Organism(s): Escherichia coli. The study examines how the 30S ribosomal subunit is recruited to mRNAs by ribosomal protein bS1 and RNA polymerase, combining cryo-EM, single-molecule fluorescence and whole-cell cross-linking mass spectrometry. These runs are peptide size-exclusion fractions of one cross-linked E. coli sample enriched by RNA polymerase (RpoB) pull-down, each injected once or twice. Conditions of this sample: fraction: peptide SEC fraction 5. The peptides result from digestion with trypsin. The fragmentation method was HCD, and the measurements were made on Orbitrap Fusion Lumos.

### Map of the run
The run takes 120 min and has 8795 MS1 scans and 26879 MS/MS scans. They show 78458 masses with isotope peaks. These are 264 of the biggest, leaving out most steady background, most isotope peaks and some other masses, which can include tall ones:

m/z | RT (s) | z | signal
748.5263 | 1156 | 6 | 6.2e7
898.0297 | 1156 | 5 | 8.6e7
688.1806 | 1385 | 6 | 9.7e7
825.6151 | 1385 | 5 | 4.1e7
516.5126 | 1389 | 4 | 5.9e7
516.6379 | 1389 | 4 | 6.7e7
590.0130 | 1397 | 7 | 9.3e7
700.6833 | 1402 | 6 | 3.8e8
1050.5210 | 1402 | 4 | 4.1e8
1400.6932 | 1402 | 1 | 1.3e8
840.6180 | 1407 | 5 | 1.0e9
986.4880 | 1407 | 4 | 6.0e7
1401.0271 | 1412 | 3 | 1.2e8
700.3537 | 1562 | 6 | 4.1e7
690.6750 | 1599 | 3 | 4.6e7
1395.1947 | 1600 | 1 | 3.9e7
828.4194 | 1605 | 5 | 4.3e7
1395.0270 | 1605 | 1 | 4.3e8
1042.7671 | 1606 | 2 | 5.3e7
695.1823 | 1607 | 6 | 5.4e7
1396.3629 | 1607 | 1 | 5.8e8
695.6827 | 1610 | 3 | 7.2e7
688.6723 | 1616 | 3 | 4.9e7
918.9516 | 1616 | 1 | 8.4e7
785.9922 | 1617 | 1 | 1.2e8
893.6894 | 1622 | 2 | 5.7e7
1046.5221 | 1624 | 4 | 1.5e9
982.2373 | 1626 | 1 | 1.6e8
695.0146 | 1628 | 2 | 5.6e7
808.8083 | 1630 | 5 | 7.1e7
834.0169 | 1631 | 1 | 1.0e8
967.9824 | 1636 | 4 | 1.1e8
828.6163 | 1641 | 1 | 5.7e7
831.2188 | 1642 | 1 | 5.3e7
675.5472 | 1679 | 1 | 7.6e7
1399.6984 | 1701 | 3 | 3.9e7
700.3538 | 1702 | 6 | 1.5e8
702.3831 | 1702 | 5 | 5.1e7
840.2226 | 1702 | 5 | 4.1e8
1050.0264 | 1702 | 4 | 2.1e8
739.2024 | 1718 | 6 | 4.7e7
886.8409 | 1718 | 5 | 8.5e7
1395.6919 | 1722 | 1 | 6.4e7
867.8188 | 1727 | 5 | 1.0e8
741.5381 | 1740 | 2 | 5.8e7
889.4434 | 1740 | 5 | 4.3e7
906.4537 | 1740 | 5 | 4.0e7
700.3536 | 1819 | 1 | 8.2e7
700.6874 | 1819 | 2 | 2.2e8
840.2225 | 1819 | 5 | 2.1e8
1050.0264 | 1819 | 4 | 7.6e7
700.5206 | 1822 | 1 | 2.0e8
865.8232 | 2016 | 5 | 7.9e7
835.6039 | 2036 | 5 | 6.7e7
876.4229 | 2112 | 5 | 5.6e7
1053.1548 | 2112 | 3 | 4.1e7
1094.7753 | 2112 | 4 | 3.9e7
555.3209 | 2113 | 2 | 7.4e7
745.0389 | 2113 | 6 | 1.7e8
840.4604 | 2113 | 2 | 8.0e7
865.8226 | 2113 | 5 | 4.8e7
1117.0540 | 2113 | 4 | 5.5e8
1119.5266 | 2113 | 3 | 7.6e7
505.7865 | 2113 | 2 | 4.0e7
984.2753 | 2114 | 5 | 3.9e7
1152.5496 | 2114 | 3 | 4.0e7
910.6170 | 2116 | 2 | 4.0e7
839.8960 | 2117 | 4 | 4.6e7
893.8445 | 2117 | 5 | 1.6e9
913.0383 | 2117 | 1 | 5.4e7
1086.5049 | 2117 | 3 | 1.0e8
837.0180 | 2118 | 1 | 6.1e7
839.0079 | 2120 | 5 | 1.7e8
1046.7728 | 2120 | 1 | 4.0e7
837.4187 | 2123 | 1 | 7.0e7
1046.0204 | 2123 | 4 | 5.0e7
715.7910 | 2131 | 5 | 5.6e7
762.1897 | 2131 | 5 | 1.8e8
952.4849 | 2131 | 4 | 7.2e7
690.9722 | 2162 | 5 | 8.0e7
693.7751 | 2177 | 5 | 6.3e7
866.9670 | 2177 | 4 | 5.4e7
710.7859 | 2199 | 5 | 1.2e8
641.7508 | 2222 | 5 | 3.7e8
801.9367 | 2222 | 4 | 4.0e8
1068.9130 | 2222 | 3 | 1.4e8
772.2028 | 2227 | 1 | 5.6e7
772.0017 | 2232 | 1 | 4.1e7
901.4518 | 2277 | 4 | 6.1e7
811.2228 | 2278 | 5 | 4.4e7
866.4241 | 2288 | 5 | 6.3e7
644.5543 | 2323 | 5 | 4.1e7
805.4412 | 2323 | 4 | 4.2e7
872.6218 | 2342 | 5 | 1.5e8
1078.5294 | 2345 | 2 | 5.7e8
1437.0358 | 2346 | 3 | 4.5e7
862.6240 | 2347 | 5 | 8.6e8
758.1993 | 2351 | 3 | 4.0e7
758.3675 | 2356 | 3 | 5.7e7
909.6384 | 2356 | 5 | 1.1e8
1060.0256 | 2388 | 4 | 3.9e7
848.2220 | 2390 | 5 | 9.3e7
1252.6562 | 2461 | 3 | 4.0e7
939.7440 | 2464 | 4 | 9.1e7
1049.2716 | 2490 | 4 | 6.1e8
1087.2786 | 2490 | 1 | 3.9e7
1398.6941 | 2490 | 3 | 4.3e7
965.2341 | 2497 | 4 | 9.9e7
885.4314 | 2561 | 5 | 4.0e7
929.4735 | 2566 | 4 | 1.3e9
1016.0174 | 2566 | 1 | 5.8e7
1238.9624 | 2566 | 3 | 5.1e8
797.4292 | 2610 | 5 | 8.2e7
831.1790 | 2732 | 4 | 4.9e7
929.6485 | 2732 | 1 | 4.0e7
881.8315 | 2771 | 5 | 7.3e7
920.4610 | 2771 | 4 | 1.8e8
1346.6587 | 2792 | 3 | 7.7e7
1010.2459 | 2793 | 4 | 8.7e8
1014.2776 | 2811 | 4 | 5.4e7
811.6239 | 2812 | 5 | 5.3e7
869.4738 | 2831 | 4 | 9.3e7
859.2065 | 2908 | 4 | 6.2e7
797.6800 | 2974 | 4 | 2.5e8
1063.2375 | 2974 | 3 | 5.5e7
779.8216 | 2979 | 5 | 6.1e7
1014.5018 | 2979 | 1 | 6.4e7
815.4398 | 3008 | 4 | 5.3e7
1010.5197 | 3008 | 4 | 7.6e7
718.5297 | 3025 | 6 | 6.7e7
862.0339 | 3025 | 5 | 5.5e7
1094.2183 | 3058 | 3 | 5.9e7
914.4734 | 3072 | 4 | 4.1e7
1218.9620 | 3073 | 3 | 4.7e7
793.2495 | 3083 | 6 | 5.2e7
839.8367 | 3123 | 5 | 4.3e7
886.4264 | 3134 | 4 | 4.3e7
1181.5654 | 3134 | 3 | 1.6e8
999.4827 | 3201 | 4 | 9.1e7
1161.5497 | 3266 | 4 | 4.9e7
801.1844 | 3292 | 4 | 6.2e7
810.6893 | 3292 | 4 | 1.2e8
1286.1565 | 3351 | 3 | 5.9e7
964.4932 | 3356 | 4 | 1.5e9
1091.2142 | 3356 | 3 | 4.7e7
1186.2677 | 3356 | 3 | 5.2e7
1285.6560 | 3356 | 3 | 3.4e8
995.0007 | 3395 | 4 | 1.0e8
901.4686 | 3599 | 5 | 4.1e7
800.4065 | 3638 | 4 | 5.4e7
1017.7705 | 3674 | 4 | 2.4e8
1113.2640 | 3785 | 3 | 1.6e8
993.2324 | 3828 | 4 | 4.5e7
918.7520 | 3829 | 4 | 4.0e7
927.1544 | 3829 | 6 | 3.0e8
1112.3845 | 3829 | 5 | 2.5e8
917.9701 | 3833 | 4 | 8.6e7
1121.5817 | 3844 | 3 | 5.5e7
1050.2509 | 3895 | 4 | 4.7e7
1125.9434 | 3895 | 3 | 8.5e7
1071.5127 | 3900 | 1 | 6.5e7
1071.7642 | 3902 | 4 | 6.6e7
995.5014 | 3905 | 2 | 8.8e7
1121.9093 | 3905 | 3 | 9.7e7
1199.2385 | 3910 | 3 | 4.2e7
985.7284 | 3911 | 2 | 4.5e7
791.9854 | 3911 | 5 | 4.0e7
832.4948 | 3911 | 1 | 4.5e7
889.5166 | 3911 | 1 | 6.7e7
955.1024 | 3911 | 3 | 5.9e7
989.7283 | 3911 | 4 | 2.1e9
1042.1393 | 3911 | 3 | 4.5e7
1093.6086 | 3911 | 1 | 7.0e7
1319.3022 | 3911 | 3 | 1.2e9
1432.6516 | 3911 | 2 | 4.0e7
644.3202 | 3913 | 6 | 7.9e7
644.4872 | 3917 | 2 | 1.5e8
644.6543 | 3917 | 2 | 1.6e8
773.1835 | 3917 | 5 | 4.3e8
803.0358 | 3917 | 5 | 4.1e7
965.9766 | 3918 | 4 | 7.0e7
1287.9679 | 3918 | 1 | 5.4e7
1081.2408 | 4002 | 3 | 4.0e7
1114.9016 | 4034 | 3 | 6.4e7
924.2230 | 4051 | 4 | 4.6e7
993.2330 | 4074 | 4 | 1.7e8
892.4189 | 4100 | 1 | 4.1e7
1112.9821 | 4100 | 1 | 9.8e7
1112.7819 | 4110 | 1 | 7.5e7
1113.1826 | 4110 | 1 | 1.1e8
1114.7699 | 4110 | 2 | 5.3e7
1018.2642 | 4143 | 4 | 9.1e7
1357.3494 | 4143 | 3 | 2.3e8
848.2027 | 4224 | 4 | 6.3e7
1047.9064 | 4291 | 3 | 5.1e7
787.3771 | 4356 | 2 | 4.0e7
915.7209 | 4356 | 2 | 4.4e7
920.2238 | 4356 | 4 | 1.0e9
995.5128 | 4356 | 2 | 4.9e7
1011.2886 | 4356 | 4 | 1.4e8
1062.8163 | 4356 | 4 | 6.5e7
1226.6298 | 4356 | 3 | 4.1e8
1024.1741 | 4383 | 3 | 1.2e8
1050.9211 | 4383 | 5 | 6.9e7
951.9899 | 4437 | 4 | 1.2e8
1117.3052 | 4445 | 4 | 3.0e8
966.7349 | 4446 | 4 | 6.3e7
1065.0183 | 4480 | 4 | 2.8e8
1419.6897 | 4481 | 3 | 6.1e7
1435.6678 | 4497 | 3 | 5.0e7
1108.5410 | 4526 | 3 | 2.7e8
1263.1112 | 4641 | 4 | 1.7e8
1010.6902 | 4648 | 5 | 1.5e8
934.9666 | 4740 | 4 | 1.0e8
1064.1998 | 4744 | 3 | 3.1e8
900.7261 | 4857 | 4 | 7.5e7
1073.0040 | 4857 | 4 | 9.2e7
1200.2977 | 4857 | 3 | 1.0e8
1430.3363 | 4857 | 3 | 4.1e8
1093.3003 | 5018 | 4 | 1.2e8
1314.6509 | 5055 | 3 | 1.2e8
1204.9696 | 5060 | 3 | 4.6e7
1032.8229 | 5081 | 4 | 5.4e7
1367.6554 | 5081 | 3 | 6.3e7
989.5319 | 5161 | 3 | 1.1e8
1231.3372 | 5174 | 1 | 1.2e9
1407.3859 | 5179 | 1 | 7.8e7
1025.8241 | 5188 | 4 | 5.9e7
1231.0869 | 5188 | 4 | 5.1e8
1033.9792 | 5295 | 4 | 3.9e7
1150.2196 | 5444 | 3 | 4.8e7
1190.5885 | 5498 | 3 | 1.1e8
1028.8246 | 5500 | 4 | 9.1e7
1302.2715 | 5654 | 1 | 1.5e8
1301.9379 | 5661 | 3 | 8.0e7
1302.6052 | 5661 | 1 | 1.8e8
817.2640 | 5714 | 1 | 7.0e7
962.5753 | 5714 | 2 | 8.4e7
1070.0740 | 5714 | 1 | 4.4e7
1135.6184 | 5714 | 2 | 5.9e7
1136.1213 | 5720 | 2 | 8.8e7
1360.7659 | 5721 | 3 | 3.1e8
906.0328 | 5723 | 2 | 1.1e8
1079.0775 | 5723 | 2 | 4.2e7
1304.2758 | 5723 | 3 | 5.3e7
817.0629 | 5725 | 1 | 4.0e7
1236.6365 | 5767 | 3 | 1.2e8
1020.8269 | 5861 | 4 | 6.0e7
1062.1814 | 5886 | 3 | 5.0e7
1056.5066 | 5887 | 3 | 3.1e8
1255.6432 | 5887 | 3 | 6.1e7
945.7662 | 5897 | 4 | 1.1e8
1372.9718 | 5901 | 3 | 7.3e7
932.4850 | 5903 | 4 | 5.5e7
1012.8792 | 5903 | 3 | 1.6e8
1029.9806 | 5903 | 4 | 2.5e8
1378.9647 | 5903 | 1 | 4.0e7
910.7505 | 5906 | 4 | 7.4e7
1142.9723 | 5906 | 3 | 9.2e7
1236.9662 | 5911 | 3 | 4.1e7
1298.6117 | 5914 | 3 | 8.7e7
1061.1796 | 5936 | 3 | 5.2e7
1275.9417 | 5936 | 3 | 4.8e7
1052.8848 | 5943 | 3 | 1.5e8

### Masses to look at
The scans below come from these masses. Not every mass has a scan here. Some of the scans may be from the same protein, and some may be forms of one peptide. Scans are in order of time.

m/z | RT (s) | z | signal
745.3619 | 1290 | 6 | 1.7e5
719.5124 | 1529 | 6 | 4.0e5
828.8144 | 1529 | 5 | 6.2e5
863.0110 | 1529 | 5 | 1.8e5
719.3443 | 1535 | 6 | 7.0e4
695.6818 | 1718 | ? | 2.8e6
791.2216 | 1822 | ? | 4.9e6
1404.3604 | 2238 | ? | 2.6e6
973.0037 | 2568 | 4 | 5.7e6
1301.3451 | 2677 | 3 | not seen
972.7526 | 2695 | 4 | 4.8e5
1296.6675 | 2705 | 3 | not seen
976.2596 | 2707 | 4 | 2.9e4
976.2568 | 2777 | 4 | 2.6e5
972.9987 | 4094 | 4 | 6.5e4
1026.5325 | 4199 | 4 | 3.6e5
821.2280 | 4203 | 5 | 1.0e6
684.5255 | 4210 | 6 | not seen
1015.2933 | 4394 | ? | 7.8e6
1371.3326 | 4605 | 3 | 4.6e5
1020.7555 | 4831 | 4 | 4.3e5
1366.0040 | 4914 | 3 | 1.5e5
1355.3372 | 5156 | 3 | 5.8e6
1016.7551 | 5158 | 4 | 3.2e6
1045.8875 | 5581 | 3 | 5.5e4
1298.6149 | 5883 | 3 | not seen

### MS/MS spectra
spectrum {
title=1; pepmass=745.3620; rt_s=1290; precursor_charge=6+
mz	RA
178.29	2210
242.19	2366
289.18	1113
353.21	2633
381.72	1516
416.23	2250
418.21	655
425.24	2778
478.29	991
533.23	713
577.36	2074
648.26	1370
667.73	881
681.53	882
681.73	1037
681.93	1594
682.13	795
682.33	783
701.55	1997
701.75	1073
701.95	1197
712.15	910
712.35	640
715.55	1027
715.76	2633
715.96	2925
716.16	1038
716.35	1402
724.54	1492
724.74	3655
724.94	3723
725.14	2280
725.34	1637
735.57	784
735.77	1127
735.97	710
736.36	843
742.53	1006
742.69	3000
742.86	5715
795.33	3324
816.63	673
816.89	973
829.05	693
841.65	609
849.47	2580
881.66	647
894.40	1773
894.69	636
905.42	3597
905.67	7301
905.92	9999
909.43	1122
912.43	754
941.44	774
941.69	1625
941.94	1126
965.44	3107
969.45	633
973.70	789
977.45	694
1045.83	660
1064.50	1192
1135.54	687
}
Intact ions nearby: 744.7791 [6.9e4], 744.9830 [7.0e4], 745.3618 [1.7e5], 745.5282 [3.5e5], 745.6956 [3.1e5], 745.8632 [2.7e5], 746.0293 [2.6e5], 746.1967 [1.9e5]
Candidate peptides:
  RIHAVQGSPC(+57.02)VETC(+57.02)QHALDQLIMHSQPTHAVAVFDDENR	90%
Fragment ions:
418.21: y3
533.23: y4
648.26: y5
795.33: y6
894.40: y7
965.44: y8
1064.50: y9
1135.54: y10
977.45: y17^2
478.29: b4
577.36: b5
289.18: b5^2
353.21: b6^2
381.72: b7^2
849.47: b8
425.24: b8^2
682.33: b18^3
416.23: b8-H2O^2
742.53: precursor-NH3^6
742.69: precursor-NH3^6+i
742.86: precursor-NH3^6+2i

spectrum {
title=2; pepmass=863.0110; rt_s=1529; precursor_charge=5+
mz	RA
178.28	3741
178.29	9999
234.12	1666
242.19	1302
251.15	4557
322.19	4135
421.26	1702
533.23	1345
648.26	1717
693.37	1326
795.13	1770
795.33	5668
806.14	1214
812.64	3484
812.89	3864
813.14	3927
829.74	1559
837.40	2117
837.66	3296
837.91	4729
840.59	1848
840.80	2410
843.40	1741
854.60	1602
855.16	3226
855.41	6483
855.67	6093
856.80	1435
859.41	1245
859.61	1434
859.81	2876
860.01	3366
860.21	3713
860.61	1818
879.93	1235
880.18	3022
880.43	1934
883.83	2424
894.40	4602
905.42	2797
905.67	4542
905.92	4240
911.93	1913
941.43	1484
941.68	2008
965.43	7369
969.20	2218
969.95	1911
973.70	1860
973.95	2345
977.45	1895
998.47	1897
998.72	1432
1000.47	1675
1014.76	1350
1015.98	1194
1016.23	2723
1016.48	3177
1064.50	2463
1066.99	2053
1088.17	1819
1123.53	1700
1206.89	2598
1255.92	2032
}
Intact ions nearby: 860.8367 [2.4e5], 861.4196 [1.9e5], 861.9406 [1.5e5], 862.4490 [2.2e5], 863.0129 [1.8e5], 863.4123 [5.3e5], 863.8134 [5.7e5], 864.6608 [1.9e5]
Against scan 1, the neutral mass is about 156.11 Da lighter. Shared peaks include scan 1's y4, y5, y6, y7, y8, y9 and y17^2. Shifted by that mass: scan 1's b4 to 322.19 (b3 here), b5 to 421.26 (b4 here), b8 to 693.37 (b7 here).
Candidate peptides:
  IHAVQGSPC(+57.02)VETC(+57.02)QHALDQLIMHSQPTHAVAVFDDENR	90%
Fragment ions:
533.23: y4
648.26: y5
795.33: y6
894.40: y7
965.43: y8
1064.50: y9
843.40: y15^2
911.93: y16^2
977.45: y17^2
1088.17: y28^3
1206.89: y31^3
251.15: b2
322.19: b3
421.26: b4
693.37: b7
859.41: precursor-H2O^5
859.61: precursor-NH3^5
859.81: precursor-NH3^5+i
860.01: precursor-NH3^5+2i
860.21: precursor-NH3^5+3i

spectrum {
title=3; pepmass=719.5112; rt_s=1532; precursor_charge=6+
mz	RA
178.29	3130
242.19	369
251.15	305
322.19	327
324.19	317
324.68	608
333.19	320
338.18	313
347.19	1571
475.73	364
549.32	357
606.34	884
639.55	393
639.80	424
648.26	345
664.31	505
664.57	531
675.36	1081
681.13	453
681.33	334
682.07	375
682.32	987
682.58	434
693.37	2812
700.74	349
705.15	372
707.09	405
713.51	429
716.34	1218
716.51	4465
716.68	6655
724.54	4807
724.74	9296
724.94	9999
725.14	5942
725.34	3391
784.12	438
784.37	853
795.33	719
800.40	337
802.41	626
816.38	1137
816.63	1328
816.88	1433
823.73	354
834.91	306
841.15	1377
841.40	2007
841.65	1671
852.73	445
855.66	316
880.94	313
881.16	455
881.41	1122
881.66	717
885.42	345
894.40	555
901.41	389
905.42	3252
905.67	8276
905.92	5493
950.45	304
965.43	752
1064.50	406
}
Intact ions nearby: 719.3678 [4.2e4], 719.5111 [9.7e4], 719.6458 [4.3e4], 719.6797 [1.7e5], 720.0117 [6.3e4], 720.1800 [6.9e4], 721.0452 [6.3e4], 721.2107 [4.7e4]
Candidate peptides:
  IHAVQGSPC(+57.02)VETC(+57.02)QHALDQLIMHSQPTHAVAVFDDENR via the M+1 peak	85%
  none of these	15%
Fragment ions:
648.26: y5
795.33: y6
894.40: y7
965.43: y8
1064.50: y9
251.15: b2
322.19: b3
549.32: b5
606.34: b6
693.37: b7
347.19: b7^2
950.45: b9
475.73: b9^2
675.36: b7-H2O
338.18: b7-H2O^2
716.34: precursor-H2O^6
716.51: precursor-NH3^6
716.68: precursor-NH3^6+i

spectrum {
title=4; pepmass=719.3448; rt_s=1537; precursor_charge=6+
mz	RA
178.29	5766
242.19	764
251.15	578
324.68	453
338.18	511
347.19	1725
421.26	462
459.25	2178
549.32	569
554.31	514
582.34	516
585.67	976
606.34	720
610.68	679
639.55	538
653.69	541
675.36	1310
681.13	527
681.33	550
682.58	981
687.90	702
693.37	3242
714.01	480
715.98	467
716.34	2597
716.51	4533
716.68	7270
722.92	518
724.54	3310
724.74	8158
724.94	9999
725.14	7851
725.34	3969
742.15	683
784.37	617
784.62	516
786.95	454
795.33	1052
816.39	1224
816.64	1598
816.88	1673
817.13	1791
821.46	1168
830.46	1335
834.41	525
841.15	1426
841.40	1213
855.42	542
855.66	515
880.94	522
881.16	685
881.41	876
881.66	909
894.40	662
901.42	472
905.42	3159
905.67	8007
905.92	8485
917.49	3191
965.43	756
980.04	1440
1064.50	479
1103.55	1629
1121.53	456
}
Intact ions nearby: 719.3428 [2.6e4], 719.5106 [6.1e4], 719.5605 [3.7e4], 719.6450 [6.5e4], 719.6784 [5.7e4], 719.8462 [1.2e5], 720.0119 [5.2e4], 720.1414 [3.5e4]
Same neutral mass as scan 2, at another charge and at about the same time. Recurring here: scan 2's b2, b4, b7, y6, y7, y8 and y9.
Candidate peptides:
  IHAVQGSPC(+57.02)VETC(+57.02)QHALDQLIMHSQPTHAVAVFDDENR	60%
  none of these	40%
Fragment ions:
795.33: y6
894.40: y7
965.43: y8
1064.50: y9
251.15: b2
421.26: b4
549.32: b5
606.34: b6
693.37: b7
347.19: b7^2
675.36: b7-H2O
338.18: b7-H2O^2
716.34: precursor-H2O^6
716.51: precursor-NH3^6
716.68: precursor-NH3^6+i

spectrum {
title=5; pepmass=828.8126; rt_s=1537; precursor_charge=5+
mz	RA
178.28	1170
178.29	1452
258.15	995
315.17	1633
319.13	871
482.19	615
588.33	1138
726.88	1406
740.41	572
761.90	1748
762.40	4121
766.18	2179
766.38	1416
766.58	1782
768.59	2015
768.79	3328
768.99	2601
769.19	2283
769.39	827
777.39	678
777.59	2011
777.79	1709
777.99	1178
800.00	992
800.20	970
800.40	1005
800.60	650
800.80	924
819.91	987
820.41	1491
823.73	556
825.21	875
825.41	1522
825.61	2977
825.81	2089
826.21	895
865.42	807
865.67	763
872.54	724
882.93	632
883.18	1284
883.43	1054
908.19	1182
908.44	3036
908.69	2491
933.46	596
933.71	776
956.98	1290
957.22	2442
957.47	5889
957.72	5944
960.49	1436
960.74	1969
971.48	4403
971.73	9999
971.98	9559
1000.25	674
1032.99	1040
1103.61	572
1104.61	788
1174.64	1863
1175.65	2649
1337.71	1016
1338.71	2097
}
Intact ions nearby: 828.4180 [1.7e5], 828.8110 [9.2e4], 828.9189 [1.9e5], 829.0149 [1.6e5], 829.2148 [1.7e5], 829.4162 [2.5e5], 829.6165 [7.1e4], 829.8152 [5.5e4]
Candidate peptides: none found

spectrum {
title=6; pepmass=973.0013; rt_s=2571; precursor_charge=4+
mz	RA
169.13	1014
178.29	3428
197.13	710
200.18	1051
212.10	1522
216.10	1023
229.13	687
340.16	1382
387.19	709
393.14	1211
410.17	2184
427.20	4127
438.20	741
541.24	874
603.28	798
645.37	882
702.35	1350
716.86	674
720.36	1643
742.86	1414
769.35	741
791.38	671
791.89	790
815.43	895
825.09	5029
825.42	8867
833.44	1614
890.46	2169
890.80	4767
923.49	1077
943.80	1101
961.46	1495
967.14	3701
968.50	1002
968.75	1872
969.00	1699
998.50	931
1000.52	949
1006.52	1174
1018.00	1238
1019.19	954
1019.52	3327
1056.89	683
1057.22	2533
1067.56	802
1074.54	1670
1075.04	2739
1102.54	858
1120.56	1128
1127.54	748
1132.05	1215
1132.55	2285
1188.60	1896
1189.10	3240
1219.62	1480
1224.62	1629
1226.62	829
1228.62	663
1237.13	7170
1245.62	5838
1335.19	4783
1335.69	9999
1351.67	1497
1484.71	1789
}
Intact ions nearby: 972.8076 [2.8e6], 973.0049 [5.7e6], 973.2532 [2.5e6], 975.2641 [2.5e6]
Candidate peptides:
  EQLSYVIGTEVPVPGGEASAIQSVHITHVEDAANTLR via the M+1 peak	85%
  none of these	15%
Fragment ions:
645.37: y6
1226.62: y11
1188.60: y23^2
1237.13: y24^2
825.09: y24^3
1335.19: y26^2
923.49: y27^3
1019.19: y30^3
1056.89: y31^3
720.36: b6
833.44: b7
890.46: b8
1120.56: b10
1219.62: b11
1000.52: b29^3
1228.62: y24-NH3^2
603.28: b5-H2O
702.35: b6-H2O
815.43: b7-H2O
1102.54: b10-H2O
968.50: precursor-NH3^4
212.10: internal PGG
387.19: internal GTEV
825.42: y24^3+i
968.75: precursor-NH3^4+i
969.00: precursor-NH3^4+2i
1019.52: y30^3+i
1057.22: y31^3+i
1189.10: y23^2+i
1335.69: y26^2+i

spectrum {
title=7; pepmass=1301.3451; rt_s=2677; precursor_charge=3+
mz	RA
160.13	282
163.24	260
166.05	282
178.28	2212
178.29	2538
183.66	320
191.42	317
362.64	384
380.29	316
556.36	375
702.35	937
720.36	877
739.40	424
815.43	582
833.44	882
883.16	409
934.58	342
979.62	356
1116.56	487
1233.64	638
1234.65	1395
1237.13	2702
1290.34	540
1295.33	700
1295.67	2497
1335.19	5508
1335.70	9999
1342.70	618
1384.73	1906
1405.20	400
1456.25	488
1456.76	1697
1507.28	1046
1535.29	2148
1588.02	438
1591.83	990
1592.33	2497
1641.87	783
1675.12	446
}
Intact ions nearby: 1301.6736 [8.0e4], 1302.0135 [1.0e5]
Candidate peptides:
  EQLSYVIGTE(+14.02)VPVPGGEASAIQSVHITHVEDAANTLR	40%
  none of these	60%
Fragment ions:
1237.13: y24^2
1335.19: y26^2
1384.73: y27^2
1456.25: y28^2
1535.29: y30^2
1591.83: y31^2
720.36: b6
833.44: b7
1233.64: b11
1507.28: b29^2
702.35: b6-H2O
815.43: b7-H2O
1116.56: b10-H2O
1295.33: precursor-H2O^3
1295.67: precursor-NH3^3
1335.70: y26^2+i
1592.33: y31^2+i

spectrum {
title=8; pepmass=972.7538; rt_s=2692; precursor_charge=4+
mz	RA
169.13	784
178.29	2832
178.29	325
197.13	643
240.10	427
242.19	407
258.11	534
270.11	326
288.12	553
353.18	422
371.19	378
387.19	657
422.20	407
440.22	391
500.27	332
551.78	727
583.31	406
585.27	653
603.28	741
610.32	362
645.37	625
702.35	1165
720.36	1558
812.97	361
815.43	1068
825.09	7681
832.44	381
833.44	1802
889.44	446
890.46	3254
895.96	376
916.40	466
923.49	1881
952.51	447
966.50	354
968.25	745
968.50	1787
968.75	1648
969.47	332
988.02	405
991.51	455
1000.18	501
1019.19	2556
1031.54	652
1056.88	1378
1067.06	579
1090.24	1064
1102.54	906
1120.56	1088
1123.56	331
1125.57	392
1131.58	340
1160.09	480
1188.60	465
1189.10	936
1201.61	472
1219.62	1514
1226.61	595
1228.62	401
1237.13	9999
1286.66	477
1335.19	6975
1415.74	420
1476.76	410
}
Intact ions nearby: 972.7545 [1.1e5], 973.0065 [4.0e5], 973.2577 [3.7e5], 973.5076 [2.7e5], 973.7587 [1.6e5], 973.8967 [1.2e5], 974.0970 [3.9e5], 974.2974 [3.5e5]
Candidate peptides:
  EQLSYVIGTEVPVPGGEASAIQSVHITHVEDAANTLR	99%
Fragment ions:
645.37: y6
889.44: y8
1125.57: y10
1226.61: y11
1476.76: y13
895.96: y16^2
952.51: y17^2
988.02: y18^2
1031.54: y19^2
1067.06: y20^2
1131.58: y21^2
1160.09: y22^2
1188.60: y23^2
1237.13: y24^2
825.09: y24^3
1286.66: y25^2
1335.19: y26^2
923.49: y27^3
966.50: y28^3
1000.18: y29^3
1019.19: y30^3
1056.88: y31^3
258.11: b2
371.19: b3
720.36: b6
833.44: b7
890.46: b8
991.51: b9
1120.56: b10
1219.62: b11
1415.74: b13
1228.62: y24-NH3^2
240.10: b2-H2O
353.18: b3-H2O
440.22: b4-H2O
603.28: b5-H2O
702.35: b6-H2O
815.43: b7-H2O
1102.54: b10-H2O
1201.61: b11-H2O
968.25: precursor-H2O^4
968.50: precursor-NH3^4
169.13: internal VP-CO
197.13: internal VP
270.11: internal GTE-H2O
288.12: internal GTE
387.19: internal GTEV
968.75: precursor-NH3^4+i
1189.10: y23^2+i

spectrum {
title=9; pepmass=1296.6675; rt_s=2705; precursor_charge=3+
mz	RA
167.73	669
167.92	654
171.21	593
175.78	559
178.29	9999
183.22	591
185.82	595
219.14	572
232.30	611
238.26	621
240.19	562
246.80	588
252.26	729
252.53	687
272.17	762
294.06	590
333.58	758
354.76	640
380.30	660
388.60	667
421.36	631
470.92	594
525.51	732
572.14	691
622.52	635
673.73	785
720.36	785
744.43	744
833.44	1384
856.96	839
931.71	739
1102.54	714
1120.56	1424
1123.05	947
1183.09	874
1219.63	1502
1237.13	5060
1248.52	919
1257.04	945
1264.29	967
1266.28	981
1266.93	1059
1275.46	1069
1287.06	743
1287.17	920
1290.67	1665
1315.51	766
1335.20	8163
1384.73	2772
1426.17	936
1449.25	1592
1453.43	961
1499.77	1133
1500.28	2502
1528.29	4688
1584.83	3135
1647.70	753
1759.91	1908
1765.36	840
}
The same neutral mass as scan 8, at another charge and at about the same time. Shared peaks include scan 8's b6, b7, b10, b11, y24^2 and y26^2.
Candidate peptides:
  EQLSYVIGTEVPVPGGEASAIQSVHITHVEDAANTLR	60%
  none of these	40%
Fragment ions:
1237.13: y24^2
1335.20: y26^2
1384.73: y27^2
1449.25: y28^2
1499.77: y29^2
1528.29: y30^2
1584.83: y31^2
720.36: b6
833.44: b7
1120.56: b10
1219.63: b11
1500.28: b29^2
1102.54: b10-H2O
1290.67: precursor-H2O^3

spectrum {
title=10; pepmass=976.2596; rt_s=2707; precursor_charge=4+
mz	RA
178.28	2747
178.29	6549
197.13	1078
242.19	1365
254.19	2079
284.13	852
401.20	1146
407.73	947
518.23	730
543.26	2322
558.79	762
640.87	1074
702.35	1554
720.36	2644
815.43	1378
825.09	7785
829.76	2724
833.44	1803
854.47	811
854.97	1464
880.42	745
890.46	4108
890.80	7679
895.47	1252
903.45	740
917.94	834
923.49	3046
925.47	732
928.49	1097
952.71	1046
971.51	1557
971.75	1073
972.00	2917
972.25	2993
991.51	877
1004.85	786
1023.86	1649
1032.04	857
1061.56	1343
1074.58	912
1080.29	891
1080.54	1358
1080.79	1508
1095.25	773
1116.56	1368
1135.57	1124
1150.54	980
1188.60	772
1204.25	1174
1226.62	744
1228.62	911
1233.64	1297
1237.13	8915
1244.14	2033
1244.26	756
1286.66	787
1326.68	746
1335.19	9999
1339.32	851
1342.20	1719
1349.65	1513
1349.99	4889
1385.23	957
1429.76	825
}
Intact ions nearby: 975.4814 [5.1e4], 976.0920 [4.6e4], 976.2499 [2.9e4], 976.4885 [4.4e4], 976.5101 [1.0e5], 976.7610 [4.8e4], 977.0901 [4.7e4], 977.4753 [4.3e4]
Candidate peptides:
  EQLSYVIGTE(+14.02)VPVPGGEASAIQSVHITHVEDAANTLR	40%
  none of these	60%
Fragment ions:
1226.62: y11
1188.60: y23^2
1237.13: y24^2
825.09: y24^3
1286.66: y25^2
1335.19: y26^2
923.49: y27^3
1004.85: y29^3
1023.86: y30^3
1061.56: y31^3
720.36: b6
833.44: b7
890.46: b8
991.51: b9
1233.64: b11
1429.76: b13
1228.62: y24-NH3^2
1326.68: y26-NH3^2
702.35: b6-H2O
815.43: b7-H2O
1116.56: b10-H2O
971.75: precursor-H2O^4
972.00: precursor-NH3^4
197.13: internal VP
401.20: internal GTE(+14.02)V
972.25: precursor-NH3^4+i

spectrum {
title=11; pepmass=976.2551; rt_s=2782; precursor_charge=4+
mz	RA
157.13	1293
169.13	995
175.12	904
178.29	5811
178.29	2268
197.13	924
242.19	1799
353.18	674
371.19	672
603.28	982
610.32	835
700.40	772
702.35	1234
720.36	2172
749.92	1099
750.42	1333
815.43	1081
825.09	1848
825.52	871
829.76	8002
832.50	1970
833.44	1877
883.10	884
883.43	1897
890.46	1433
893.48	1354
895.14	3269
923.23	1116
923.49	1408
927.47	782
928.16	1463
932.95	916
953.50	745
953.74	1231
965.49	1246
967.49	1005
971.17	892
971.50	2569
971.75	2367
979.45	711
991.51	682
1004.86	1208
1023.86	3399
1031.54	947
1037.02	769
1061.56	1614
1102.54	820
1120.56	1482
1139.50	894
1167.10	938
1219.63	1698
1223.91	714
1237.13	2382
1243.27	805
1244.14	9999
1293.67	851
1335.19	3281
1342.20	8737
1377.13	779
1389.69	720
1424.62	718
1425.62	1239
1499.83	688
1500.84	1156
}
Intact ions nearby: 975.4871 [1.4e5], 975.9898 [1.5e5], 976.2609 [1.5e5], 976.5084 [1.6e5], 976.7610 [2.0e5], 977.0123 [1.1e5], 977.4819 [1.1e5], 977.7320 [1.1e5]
Candidate peptides:
  EQLSYVIGTEVPVPGGE(+14.02)ASAIQSVHITHVEDAANTLR	35%
  none of these	65%
Fragment ions:
175.12: y1
1031.54: y19^2
1167.10: y22^2
1244.14: y24^2
829.76: y24^3
1293.67: y25^2
1342.20: y26^2
895.14: y26^3
928.16: y27^3
971.17: y28^3
1004.86: y29^3
1023.86: y30^3
1061.56: y31^3
371.19: b3
720.36: b6
833.44: b7
890.46: b8
991.51: b9
1120.56: b10
1219.63: b11
353.18: b3-H2O
603.28: b5-H2O
702.35: b6-H2O
815.43: b7-H2O
1102.54: b10-H2O
971.75: precursor-H2O^4
169.13: internal VP-CO
197.13: internal VP
971.50: y28^3+i

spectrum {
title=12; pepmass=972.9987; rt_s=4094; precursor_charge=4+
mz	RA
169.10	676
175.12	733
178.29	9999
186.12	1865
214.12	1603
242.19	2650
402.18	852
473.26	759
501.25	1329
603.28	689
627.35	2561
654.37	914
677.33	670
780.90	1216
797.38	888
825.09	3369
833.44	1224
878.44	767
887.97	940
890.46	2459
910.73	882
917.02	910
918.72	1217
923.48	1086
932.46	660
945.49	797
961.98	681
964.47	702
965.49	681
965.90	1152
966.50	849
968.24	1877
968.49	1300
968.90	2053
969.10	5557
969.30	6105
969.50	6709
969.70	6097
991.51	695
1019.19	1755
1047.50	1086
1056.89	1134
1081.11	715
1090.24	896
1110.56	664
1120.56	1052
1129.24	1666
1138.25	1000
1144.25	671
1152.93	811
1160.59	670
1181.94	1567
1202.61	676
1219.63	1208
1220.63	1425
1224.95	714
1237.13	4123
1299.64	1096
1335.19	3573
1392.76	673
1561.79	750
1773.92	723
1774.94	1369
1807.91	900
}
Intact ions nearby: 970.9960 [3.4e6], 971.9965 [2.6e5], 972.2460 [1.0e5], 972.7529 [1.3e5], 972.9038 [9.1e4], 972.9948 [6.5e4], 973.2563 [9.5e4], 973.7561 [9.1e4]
Candidate peptides: none found

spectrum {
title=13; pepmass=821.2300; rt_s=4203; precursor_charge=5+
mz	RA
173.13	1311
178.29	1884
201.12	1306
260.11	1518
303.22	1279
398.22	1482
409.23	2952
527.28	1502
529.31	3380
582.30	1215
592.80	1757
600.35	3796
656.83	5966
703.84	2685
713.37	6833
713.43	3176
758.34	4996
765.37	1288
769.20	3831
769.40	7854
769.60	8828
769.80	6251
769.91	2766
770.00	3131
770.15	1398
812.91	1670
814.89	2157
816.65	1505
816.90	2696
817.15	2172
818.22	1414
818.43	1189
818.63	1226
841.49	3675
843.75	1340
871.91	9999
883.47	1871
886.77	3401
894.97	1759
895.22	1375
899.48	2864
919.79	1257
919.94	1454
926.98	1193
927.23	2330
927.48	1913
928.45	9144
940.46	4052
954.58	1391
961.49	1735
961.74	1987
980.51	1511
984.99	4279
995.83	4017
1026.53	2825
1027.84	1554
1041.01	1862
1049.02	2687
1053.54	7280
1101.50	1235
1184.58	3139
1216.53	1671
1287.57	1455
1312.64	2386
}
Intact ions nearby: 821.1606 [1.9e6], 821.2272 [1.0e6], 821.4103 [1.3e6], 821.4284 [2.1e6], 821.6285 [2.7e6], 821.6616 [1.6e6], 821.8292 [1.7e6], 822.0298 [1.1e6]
Candidate peptides:
  FLHEASEIVHAGDPDREGQLLVDEVLDYLQLAPEKR	90%
Fragment ions:
303.22: y2
529.31: y4
600.35: y5
713.43: y6
841.49: y7
954.58: y8
899.48: y23^3
980.51: y26^3
769.20: y34^5
398.22: b3
1026.53: b9
582.30: b10^2
703.84: b13^2
843.75: b23^3
886.77: b24^3
919.79: b25^3
995.83: b27^3
769.40: y34^5+i
769.60: y34^5+2i
769.80: y34^5+3i
Further peaks fit a co-eluting peptide: SLIAGHMTEIMQLLNLDLADDSLM(+15.99)ETPHR, 4+, precursor 820.91. Ions: b2 201.12, y3 409.23, b9 940.46, b10 1053.54, y9 1101.50, b11 1184.58, y10 1216.53, y11 1287.57, b12 1312.64

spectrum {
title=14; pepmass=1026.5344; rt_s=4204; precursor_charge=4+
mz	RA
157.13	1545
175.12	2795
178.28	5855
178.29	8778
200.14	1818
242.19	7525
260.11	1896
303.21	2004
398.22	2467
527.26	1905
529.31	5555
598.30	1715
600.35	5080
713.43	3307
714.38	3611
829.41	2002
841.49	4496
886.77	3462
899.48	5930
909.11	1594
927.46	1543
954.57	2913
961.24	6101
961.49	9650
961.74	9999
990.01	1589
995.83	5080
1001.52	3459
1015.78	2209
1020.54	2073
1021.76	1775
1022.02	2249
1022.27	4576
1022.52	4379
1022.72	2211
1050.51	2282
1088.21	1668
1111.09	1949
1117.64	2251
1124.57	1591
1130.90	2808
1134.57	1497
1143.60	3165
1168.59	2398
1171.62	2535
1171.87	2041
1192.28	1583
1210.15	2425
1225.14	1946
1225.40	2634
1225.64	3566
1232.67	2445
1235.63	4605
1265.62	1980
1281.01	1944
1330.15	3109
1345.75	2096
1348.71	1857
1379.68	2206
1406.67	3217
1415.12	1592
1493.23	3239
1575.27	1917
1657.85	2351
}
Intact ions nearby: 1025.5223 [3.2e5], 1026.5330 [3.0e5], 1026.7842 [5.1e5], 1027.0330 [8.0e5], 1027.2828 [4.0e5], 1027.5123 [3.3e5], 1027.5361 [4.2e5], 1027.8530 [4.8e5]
Candidate peptides:
  FLHEASEIVHAGDPDREGQLLVDEVLDYLQLAPEKR via the M+1 peak	90%
Fragment ions:
175.12: y1
303.21: y2
529.31: y4
600.35: y5
713.43: y6
841.49: y7
954.57: y8
1117.64: y9
1232.67: y10
1345.75: y11
1348.71: y23^2
899.48: y23^3
1235.63: y33^3
961.24: y34^4
398.22: b3
527.26: b4
598.30: b5
927.46: b8
1406.67: b13
886.77: b24^3
1493.23: b27^2
995.83: b27^3
1022.02: precursor-NH3^4
961.49: y34^4+i
961.74: y34^4+2i
1022.27: precursor-NH3^4+i
1022.52: precursor-NH3^4+2i

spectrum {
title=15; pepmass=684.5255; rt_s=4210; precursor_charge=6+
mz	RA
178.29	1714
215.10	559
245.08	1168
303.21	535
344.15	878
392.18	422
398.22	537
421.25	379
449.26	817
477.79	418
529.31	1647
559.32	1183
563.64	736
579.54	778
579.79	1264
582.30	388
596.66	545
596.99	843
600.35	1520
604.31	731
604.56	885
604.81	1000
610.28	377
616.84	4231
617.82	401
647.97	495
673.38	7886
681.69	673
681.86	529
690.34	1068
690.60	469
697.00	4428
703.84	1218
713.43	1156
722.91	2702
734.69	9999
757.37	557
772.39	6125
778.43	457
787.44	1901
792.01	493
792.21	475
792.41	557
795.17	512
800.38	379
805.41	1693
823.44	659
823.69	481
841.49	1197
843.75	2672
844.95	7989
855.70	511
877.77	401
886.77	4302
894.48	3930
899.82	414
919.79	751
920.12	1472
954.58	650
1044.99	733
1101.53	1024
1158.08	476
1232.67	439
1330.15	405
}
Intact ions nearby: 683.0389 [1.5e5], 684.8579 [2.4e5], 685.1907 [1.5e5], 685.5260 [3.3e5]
Same neutral mass as scan 13, at another charge and at about the same time. Recurring here: scan 13's b24^3, b25^3, y2, y4, y5, y6, y7 and y8.
Candidate peptides:
  FLHEASEIVHAGDPDREGQLLVDEVLDYLQLAPEKR	99%
Fragment ions:
303.21: y2
529.31: y4
600.35: y5
713.43: y6
841.49: y7
421.25: y7^2
954.58: y8
477.79: y8^2
559.32: y9^2
1232.67: y10
616.84: y10^2
673.38: y11^2
449.26: y11^3
722.91: y12^2
787.44: y13^2
844.95: y14^2
563.64: y14^3
894.48: y15^2
596.66: y15^3
398.22: b3
582.30: b10^2
617.82: b11^2
703.84: b13^2
1044.99: b19^2
697.00: b19^3
1101.53: b20^2
734.69: b20^3
1158.08: b21^2
772.39: b21^3
805.41: b22^3
843.75: b23^3
886.77: b24^3
919.79: b25^3
778.43: y13-H2O^2
681.69: precursor-NH3^6
215.10: internal VD
245.08: internal DE
344.15: internal VDE
392.18: internal LDY
596.99: y15^3+i
681.86: precursor-NH3^6+i
920.12: b25^3+i

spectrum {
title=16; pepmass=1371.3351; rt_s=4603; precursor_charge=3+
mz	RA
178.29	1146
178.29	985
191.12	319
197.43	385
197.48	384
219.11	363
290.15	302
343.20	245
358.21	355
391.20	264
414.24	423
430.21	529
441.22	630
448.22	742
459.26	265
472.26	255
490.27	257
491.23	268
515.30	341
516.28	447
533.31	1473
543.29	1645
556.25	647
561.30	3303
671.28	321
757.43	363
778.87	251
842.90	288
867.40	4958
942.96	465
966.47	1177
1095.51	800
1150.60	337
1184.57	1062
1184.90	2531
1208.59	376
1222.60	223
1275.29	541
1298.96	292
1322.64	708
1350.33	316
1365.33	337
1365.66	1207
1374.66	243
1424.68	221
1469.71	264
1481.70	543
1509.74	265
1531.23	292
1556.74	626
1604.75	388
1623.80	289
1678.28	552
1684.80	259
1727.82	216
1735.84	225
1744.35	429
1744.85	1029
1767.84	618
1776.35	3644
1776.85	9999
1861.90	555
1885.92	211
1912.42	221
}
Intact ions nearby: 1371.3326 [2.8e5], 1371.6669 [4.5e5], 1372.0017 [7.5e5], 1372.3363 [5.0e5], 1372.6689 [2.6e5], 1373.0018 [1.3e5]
Candidate peptides:
  AFATGLPVFM(+15.99)VNTNTW(+31.99)QTSLSLQSFNLEVPVDDHER	80%
  none of these	20%
Fragment ions:
441.22: y3
556.25: y4
671.28: y5
867.40: y7
966.47: y8
1095.51: y9
1208.59: y10
1322.64: y11
1469.71: y12
1556.74: y13
778.87: y13^2
1684.80: y14
842.90: y14^2
942.96: y16^2
1424.68: y24^2
1481.70: y25^2
1531.23: y26^2
1604.75: y27^2
1678.28: y28^2
1727.82: y29^2
1776.35: y30^2
219.11: b2
290.15: b3
391.20: b4
448.22: b5
561.30: b6
757.43: b8
1150.60: b11
1744.35: y30-CH4SO^2
1767.84: y30-NH3^2
430.21: b5-H2O
543.29: b6-H2O
191.12: a2
533.31: a6
1365.33: precursor-H2O^3
343.20: internal ATGL
491.23: internal PVFM(+15.99)
1365.66: precursor-H2O^3+i
1744.85: y30-CH4SO^2+i
1776.85: y30^2+i

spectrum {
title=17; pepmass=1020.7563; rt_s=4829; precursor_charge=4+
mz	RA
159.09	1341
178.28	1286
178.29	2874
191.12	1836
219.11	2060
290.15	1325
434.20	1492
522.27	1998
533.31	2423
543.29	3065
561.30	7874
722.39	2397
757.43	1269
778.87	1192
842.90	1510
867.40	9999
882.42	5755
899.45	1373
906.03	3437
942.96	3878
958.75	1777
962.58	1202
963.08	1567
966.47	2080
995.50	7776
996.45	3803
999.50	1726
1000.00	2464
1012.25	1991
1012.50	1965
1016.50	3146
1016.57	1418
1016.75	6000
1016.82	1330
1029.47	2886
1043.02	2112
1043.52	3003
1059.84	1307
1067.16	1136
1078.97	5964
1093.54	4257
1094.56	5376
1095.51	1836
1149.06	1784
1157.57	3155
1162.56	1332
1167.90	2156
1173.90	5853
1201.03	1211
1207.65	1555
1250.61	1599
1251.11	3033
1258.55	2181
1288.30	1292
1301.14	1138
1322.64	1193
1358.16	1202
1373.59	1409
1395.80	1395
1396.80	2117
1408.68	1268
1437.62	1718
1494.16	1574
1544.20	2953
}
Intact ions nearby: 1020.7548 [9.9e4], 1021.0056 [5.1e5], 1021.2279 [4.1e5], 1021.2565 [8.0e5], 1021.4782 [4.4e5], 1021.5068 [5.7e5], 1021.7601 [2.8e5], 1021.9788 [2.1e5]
Candidate peptides:
  AFATGLPVFM(+15.99)VNTNTWQTSLSLQSFNLEVPVDDHER	99%
Fragment ions:
867.40: y7
434.20: y7^2
966.47: y8
1095.51: y9
1322.64: y11
778.87: y13^2
842.90: y14^2
899.45: y15^2
942.96: y16^2
999.50: y17^2
1043.02: y18^2
1093.54: y19^2
1157.57: y20^2
1250.61: y21^2
1301.14: y22^2
1358.16: y23^2
1408.68: y24^2
1173.90: y30^3
219.11: b2
290.15: b3
561.30: b6
757.43: b8
1149.06: y20-NH3^2
543.29: b6-H2O
191.12: a2
533.31: a6
1016.50: precursor-NH3^4
159.09: imm. W
1000.00: y17^2+i
1016.75: precursor-NH3^4+i
1043.52: y18^2+i
1251.11: y21^2+i

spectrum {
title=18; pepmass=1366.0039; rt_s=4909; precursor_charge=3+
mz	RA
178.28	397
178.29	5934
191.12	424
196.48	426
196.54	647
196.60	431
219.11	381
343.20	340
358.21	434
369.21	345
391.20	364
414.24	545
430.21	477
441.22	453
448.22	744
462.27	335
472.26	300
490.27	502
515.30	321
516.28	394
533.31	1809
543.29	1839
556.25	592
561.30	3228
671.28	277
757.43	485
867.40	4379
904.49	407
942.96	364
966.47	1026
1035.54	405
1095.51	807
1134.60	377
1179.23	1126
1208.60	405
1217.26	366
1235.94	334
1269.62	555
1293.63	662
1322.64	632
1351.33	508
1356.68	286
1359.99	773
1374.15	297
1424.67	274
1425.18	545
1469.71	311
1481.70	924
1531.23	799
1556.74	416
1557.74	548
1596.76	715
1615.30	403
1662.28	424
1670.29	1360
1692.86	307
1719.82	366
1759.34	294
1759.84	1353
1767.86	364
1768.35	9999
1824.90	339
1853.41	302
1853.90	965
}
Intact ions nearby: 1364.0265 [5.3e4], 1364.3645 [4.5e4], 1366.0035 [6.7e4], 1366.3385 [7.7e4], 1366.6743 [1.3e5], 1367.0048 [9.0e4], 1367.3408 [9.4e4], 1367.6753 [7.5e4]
Compared with scan 17, this peptide measures about 15.99 Da heavier. Recurring here: scan 17's b2, b6, b8, y7, y8, y9, y11 and y16^2.
Candidate peptides:
  AFATGLPVFMVNTNTW(+31.99)QTSLSLQSFNLEVPVDDHER	80%
  none of these	20%
Fragment ions:
441.22: y3
556.25: y4
671.28: y5
867.40: y7
966.47: y8
1095.51: y9
1208.60: y10
1322.64: y11
1469.71: y12
1556.74: y13
942.96: y16^2
1374.15: y23^2
1424.67: y24^2
1481.70: y25^2
1531.23: y26^2
1596.76: y27^2
1670.29: y28^2
1719.82: y29^2
1768.35: y30^2
1824.90: y31^2
1853.41: y32^2
1269.62: y33^3
219.11: b2
391.20: b4
448.22: b5
561.30: b6
757.43: b8
904.49: b9
1035.54: b10
1134.60: b11
1759.34: y30-H2O^2
1759.84: y30-NH3^2
430.21: b5-H2O
543.29: b6-H2O
191.12: a2
533.31: a6
1359.99: precursor-H2O^3
343.20: internal ATGL
369.21: internal TGLP
1425.18: y24^2+i
1557.74: y13+i
1853.90: y32^2+i

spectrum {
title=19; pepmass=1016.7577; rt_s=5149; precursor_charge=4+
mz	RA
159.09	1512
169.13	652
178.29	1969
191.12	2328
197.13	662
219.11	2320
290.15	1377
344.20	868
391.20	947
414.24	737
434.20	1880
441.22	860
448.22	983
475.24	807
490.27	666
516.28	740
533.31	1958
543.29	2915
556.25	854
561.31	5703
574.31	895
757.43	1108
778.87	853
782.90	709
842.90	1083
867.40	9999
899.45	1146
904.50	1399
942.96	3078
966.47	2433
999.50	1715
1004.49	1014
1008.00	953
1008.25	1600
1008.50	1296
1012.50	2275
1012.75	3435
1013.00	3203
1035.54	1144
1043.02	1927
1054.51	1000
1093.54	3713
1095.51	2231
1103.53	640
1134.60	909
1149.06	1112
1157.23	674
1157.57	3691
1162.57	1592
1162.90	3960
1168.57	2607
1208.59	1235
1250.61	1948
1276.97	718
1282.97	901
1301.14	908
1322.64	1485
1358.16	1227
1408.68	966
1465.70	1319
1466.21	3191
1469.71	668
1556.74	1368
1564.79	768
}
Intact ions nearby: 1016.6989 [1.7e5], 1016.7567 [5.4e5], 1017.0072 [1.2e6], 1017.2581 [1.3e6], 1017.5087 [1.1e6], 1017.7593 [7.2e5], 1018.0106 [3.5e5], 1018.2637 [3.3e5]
Against scan 17, the neutral mass is about 15.99 Da lighter. Recurring here: scan 17's y17^2, y18^2, y19^2, y20^2, y21^2, y22^2, y23^2 and y24^2. Shifted by that mass, divided by the ion's charge: scan 17's y30^3 to 1168.57.
Candidate peptides:
  AFATGLPVFMVNTNTWQTSLSLQSFNLEVPVDDHER	99%
Fragment ions:
441.22: y3
556.25: y4
867.40: y7
434.20: y7^2
966.47: y8
1095.51: y9
1208.59: y10
1322.64: y11
1469.71: y12
1556.74: y13
778.87: y13^2
842.90: y14^2
899.45: y15^2
942.96: y16^2
999.50: y17^2
1043.02: y18^2
1093.54: y19^2
1157.57: y20^2
1250.61: y21^2
1301.14: y22^2
1358.16: y23^2
1408.68: y24^2
1465.70: y25^2
1168.57: y30^3
219.11: b2
290.15: b3
391.20: b4
448.22: b5
561.31: b6
757.43: b8
904.50: b9
1035.54: b10
1134.60: b11
1564.79: b15
1149.06: y20-NH3^2
543.29: b6-H2O
191.12: a2
533.31: a6
1012.50: precursor-NH3^4
169.13: internal PV-CO
197.13: internal PV
344.20: internal PVF
475.24: internal PVFM
574.31: internal PVFMV
159.09: imm. W
1012.75: precursor-NH3^4+i
1013.00: precursor-NH3^4+2i
1466.21: y25^2+i

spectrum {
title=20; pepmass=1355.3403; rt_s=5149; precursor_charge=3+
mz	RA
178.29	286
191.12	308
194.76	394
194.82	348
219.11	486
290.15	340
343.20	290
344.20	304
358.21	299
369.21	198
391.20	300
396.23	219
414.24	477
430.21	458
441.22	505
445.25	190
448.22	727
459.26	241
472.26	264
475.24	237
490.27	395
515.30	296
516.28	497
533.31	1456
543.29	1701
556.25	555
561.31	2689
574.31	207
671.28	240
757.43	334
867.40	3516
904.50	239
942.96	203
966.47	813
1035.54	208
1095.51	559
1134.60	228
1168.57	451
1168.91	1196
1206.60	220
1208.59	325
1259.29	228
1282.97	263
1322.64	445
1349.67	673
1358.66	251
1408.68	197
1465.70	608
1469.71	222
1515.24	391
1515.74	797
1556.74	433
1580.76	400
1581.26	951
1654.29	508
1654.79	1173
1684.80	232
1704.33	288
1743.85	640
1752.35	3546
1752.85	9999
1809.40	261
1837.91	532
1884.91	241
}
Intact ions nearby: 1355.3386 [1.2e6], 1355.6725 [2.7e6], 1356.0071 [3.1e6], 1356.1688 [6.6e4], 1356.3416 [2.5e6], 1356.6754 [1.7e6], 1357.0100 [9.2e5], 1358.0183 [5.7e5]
Same neutral mass as scan 19, at another charge and at about the same time. Shared peaks include that scan's y9, y10, y11, y12, y13, y16^2, y24^2 and y25^2.
Candidate peptides:
  AFATGLPVFMVNTNTWQTSLSLQSFNLEVPVDDHER	99%
Fragment ions:
441.22: y3
556.25: y4
671.28: y5
867.40: y7
966.47: y8
1095.51: y9
1208.59: y10
1322.64: y11
1469.71: y12
1556.74: y13
1684.80: y14
1884.91: y16
942.96: y16^2
1408.68: y24^2
1465.70: y25^2
1515.24: y26^2
1580.76: y27^2
1654.29: y28^2
1752.35: y30^2
219.11: b2
290.15: b3
391.20: b4
448.22: b5
561.31: b6
757.43: b8
904.50: b9
1035.54: b10
1134.60: b11
1743.85: y30-NH3^2
430.21: b5-H2O
543.29: b6-H2O
191.12: a2
533.31: a6
343.20: internal ATGL
344.20: internal PVF
369.21: internal TGLP
475.24: internal PVFM
574.31: internal PVFMV
1515.74: y26^2+i
1581.26: y27^2+i
1654.79: y28^2+i
1752.85: y30^2+i

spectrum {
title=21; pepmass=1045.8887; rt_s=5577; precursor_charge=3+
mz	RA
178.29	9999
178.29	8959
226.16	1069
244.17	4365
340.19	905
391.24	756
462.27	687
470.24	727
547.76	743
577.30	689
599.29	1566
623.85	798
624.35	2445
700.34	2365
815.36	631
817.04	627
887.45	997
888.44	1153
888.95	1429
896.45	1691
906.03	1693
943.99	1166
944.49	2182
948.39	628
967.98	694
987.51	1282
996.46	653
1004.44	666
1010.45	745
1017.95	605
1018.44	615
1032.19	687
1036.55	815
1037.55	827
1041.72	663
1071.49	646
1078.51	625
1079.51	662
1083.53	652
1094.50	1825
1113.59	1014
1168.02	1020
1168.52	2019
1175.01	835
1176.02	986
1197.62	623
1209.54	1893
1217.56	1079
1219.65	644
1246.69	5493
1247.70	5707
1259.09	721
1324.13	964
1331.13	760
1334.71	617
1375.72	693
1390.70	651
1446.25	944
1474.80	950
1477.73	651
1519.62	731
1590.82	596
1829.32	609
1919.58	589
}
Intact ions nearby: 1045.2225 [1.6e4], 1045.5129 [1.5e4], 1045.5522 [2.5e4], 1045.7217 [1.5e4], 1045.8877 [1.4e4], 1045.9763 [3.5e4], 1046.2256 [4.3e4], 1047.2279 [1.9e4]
Candidate peptides:
  IKNSVETM(+15.99)MVNLQGVDIPLGMISQYLPK via the M+1 peak	30%
  IKNSVETMM(+15.99)VNLQGVDIPLGMISQYLPK via the M+1 peak	25%
  none of these	45%
The site of the modification is ambiguous.
Fragment ions (best match):
244.17: y2
1036.55: y9
1246.69: y11
623.85: y11^2
1474.80: y13
888.44: b16^2
1446.25: b26^2
226.16: y2-H2O
624.35: y11^2+i
888.95: b16^2+i
1247.70: y11+i

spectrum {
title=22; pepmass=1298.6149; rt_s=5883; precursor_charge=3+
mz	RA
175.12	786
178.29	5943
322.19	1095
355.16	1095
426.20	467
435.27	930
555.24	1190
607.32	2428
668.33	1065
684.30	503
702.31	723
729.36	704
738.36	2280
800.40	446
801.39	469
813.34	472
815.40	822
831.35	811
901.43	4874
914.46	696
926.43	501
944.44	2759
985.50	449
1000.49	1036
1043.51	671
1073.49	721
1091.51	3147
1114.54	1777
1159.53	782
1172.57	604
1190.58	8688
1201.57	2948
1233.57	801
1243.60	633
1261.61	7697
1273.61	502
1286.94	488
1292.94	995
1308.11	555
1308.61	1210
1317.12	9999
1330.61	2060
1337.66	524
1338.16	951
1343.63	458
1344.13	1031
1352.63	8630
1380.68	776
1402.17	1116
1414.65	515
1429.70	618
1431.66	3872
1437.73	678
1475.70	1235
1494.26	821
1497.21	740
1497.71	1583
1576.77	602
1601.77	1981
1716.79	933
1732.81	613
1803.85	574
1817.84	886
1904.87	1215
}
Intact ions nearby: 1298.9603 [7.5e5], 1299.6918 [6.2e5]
Candidate peptides:
  EFPEQAELFVAPAFGENLSTDGLTESNVYMGDIFR	99%
Fragment ions:
175.12: y1
322.19: y2
435.27: y3
607.32: y5
738.36: y6
901.43: y7
1000.49: y8
1114.54: y9
1201.57: y10
1330.61: y11
1431.66: y12
1601.77: y14
801.39: y14^2
1716.79: y15
1817.84: y16
1904.87: y17
1159.53: y21^2
1317.12: y24^2
1352.63: y25^2
1402.17: y26^2
1475.70: y27^2
702.31: b6
831.35: b7
944.44: b8
1091.51: b9
1190.58: b10
1261.61: b11
1429.70: b13
1576.77: b14
1308.11: y24-H2O^2
1308.61: y24-NH3^2
1343.63: y25-H2O^2
1344.13: y25-NH3^2
684.30: b6-H2O
813.34: b7-H2O
926.43: b8-H2O
1073.49: b9-H2O
1172.57: b10-H2O
1243.60: b11-H2O
1292.94: precursor-NH3^3
355.16: internal PEQ
426.20: internal PEQA
555.24: internal PEQAE
668.33: internal PEQAEL

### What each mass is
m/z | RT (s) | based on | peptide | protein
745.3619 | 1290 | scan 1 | RIHAVQGSPC(+57.02)VETC(+57.02)QHALDQLIMHSQPTHAVAVFDDENR | xni
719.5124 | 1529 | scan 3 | IHAVQGSPC(+57.02)VETC(+57.02)QHALDQLIMHSQPTHAVAVFDDENR via the M+1 peak | xni
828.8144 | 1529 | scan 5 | unlabelled | -
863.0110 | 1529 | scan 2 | IHAVQGSPC(+57.02)VETC(+57.02)QHALDQLIMHSQPTHAVAVFDDENR | xni
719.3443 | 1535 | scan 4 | IHAVQGSPC(+57.02)VETC(+57.02)QHALDQLIMHSQPTHAVAVFDDENR (uncertain) | xni, if the peptide is right
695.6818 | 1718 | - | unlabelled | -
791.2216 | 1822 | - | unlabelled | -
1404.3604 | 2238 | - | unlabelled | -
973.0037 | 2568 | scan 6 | EQLSYVIGTEVPVPGGEASAIQSVHITHVEDAANTLR via the M+1 peak | gatZ
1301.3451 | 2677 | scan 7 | EQLSYVIGTE(+14.02)VPVPGGEASAIQSVHITHVEDAANTLR (only a guess) | gatZ, if the peptide is right
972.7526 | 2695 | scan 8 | EQLSYVIGTEVPVPGGEASAIQSVHITHVEDAANTLR | gatZ
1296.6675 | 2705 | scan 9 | EQLSYVIGTEVPVPGGEASAIQSVHITHVEDAANTLR (uncertain) | gatZ, if the peptide is right
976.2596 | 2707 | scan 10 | EQLSYVIGTE(+14.02)VPVPGGEASAIQSVHITHVEDAANTLR (only a guess) | gatZ, if the peptide is right
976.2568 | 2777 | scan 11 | EQLSYVIGTEVPVPGGE(+14.02)ASAIQSVHITHVEDAANTLR (only a guess) | gatZ, if the peptide is right
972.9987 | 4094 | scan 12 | unlabelled | -
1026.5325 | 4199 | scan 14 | FLHEASEIVHAGDPDREGQLLVDEVLDYLQLAPEKR via the M+1 peak | topB
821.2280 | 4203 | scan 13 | FLHEASEIVHAGDPDREGQLLVDEVLDYLQLAPEKR | topB
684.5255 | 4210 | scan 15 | FLHEASEIVHAGDPDREGQLLVDEVLDYLQLAPEKR | topB
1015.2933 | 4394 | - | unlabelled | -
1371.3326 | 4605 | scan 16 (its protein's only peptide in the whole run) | AFATGLPVFM(+15.99)VNTNTW(+31.99)QTSLSLQSFNLEVPVDDHER (uncertain) | pta, if the peptide is right (rests on one peptide)
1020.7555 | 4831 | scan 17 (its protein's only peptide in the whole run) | AFATGLPVFM(+15.99)VNTNTWQTSLSLQSFNLEVPVDDHER | pta (rests on one peptide)
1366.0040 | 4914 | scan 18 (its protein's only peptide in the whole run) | AFATGLPVFMVNTNTW(+31.99)QTSLSLQSFNLEVPVDDHER (uncertain) | pta, if the peptide is right (rests on one peptide)
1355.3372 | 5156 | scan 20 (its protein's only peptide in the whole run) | AFATGLPVFMVNTNTWQTSLSLQSFNLEVPVDDHER | pta (rests on one peptide)
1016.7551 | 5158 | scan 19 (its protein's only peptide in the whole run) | AFATGLPVFMVNTNTWQTSLSLQSFNLEVPVDDHER | pta (rests on one peptide)
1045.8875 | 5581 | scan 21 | IKNSVETM(+15.99)MVNLQGVDIPLGMISQYLPK via the M+1 peak (only a guess) | a variant or close relative of gatZ, if the peptide is right
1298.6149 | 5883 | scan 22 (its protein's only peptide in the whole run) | EFPEQAELFVAPAFGENLSTDGLTESNVYMGDIFR | yiiM (rests on one peptide)

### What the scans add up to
- Scans 1, 2 and 3: 2 peptides of Flap endonuclease Xni (xni, Q8X6R9). These scans cover residues 16-54 of its 251 residues. Scan 4 may belong here too.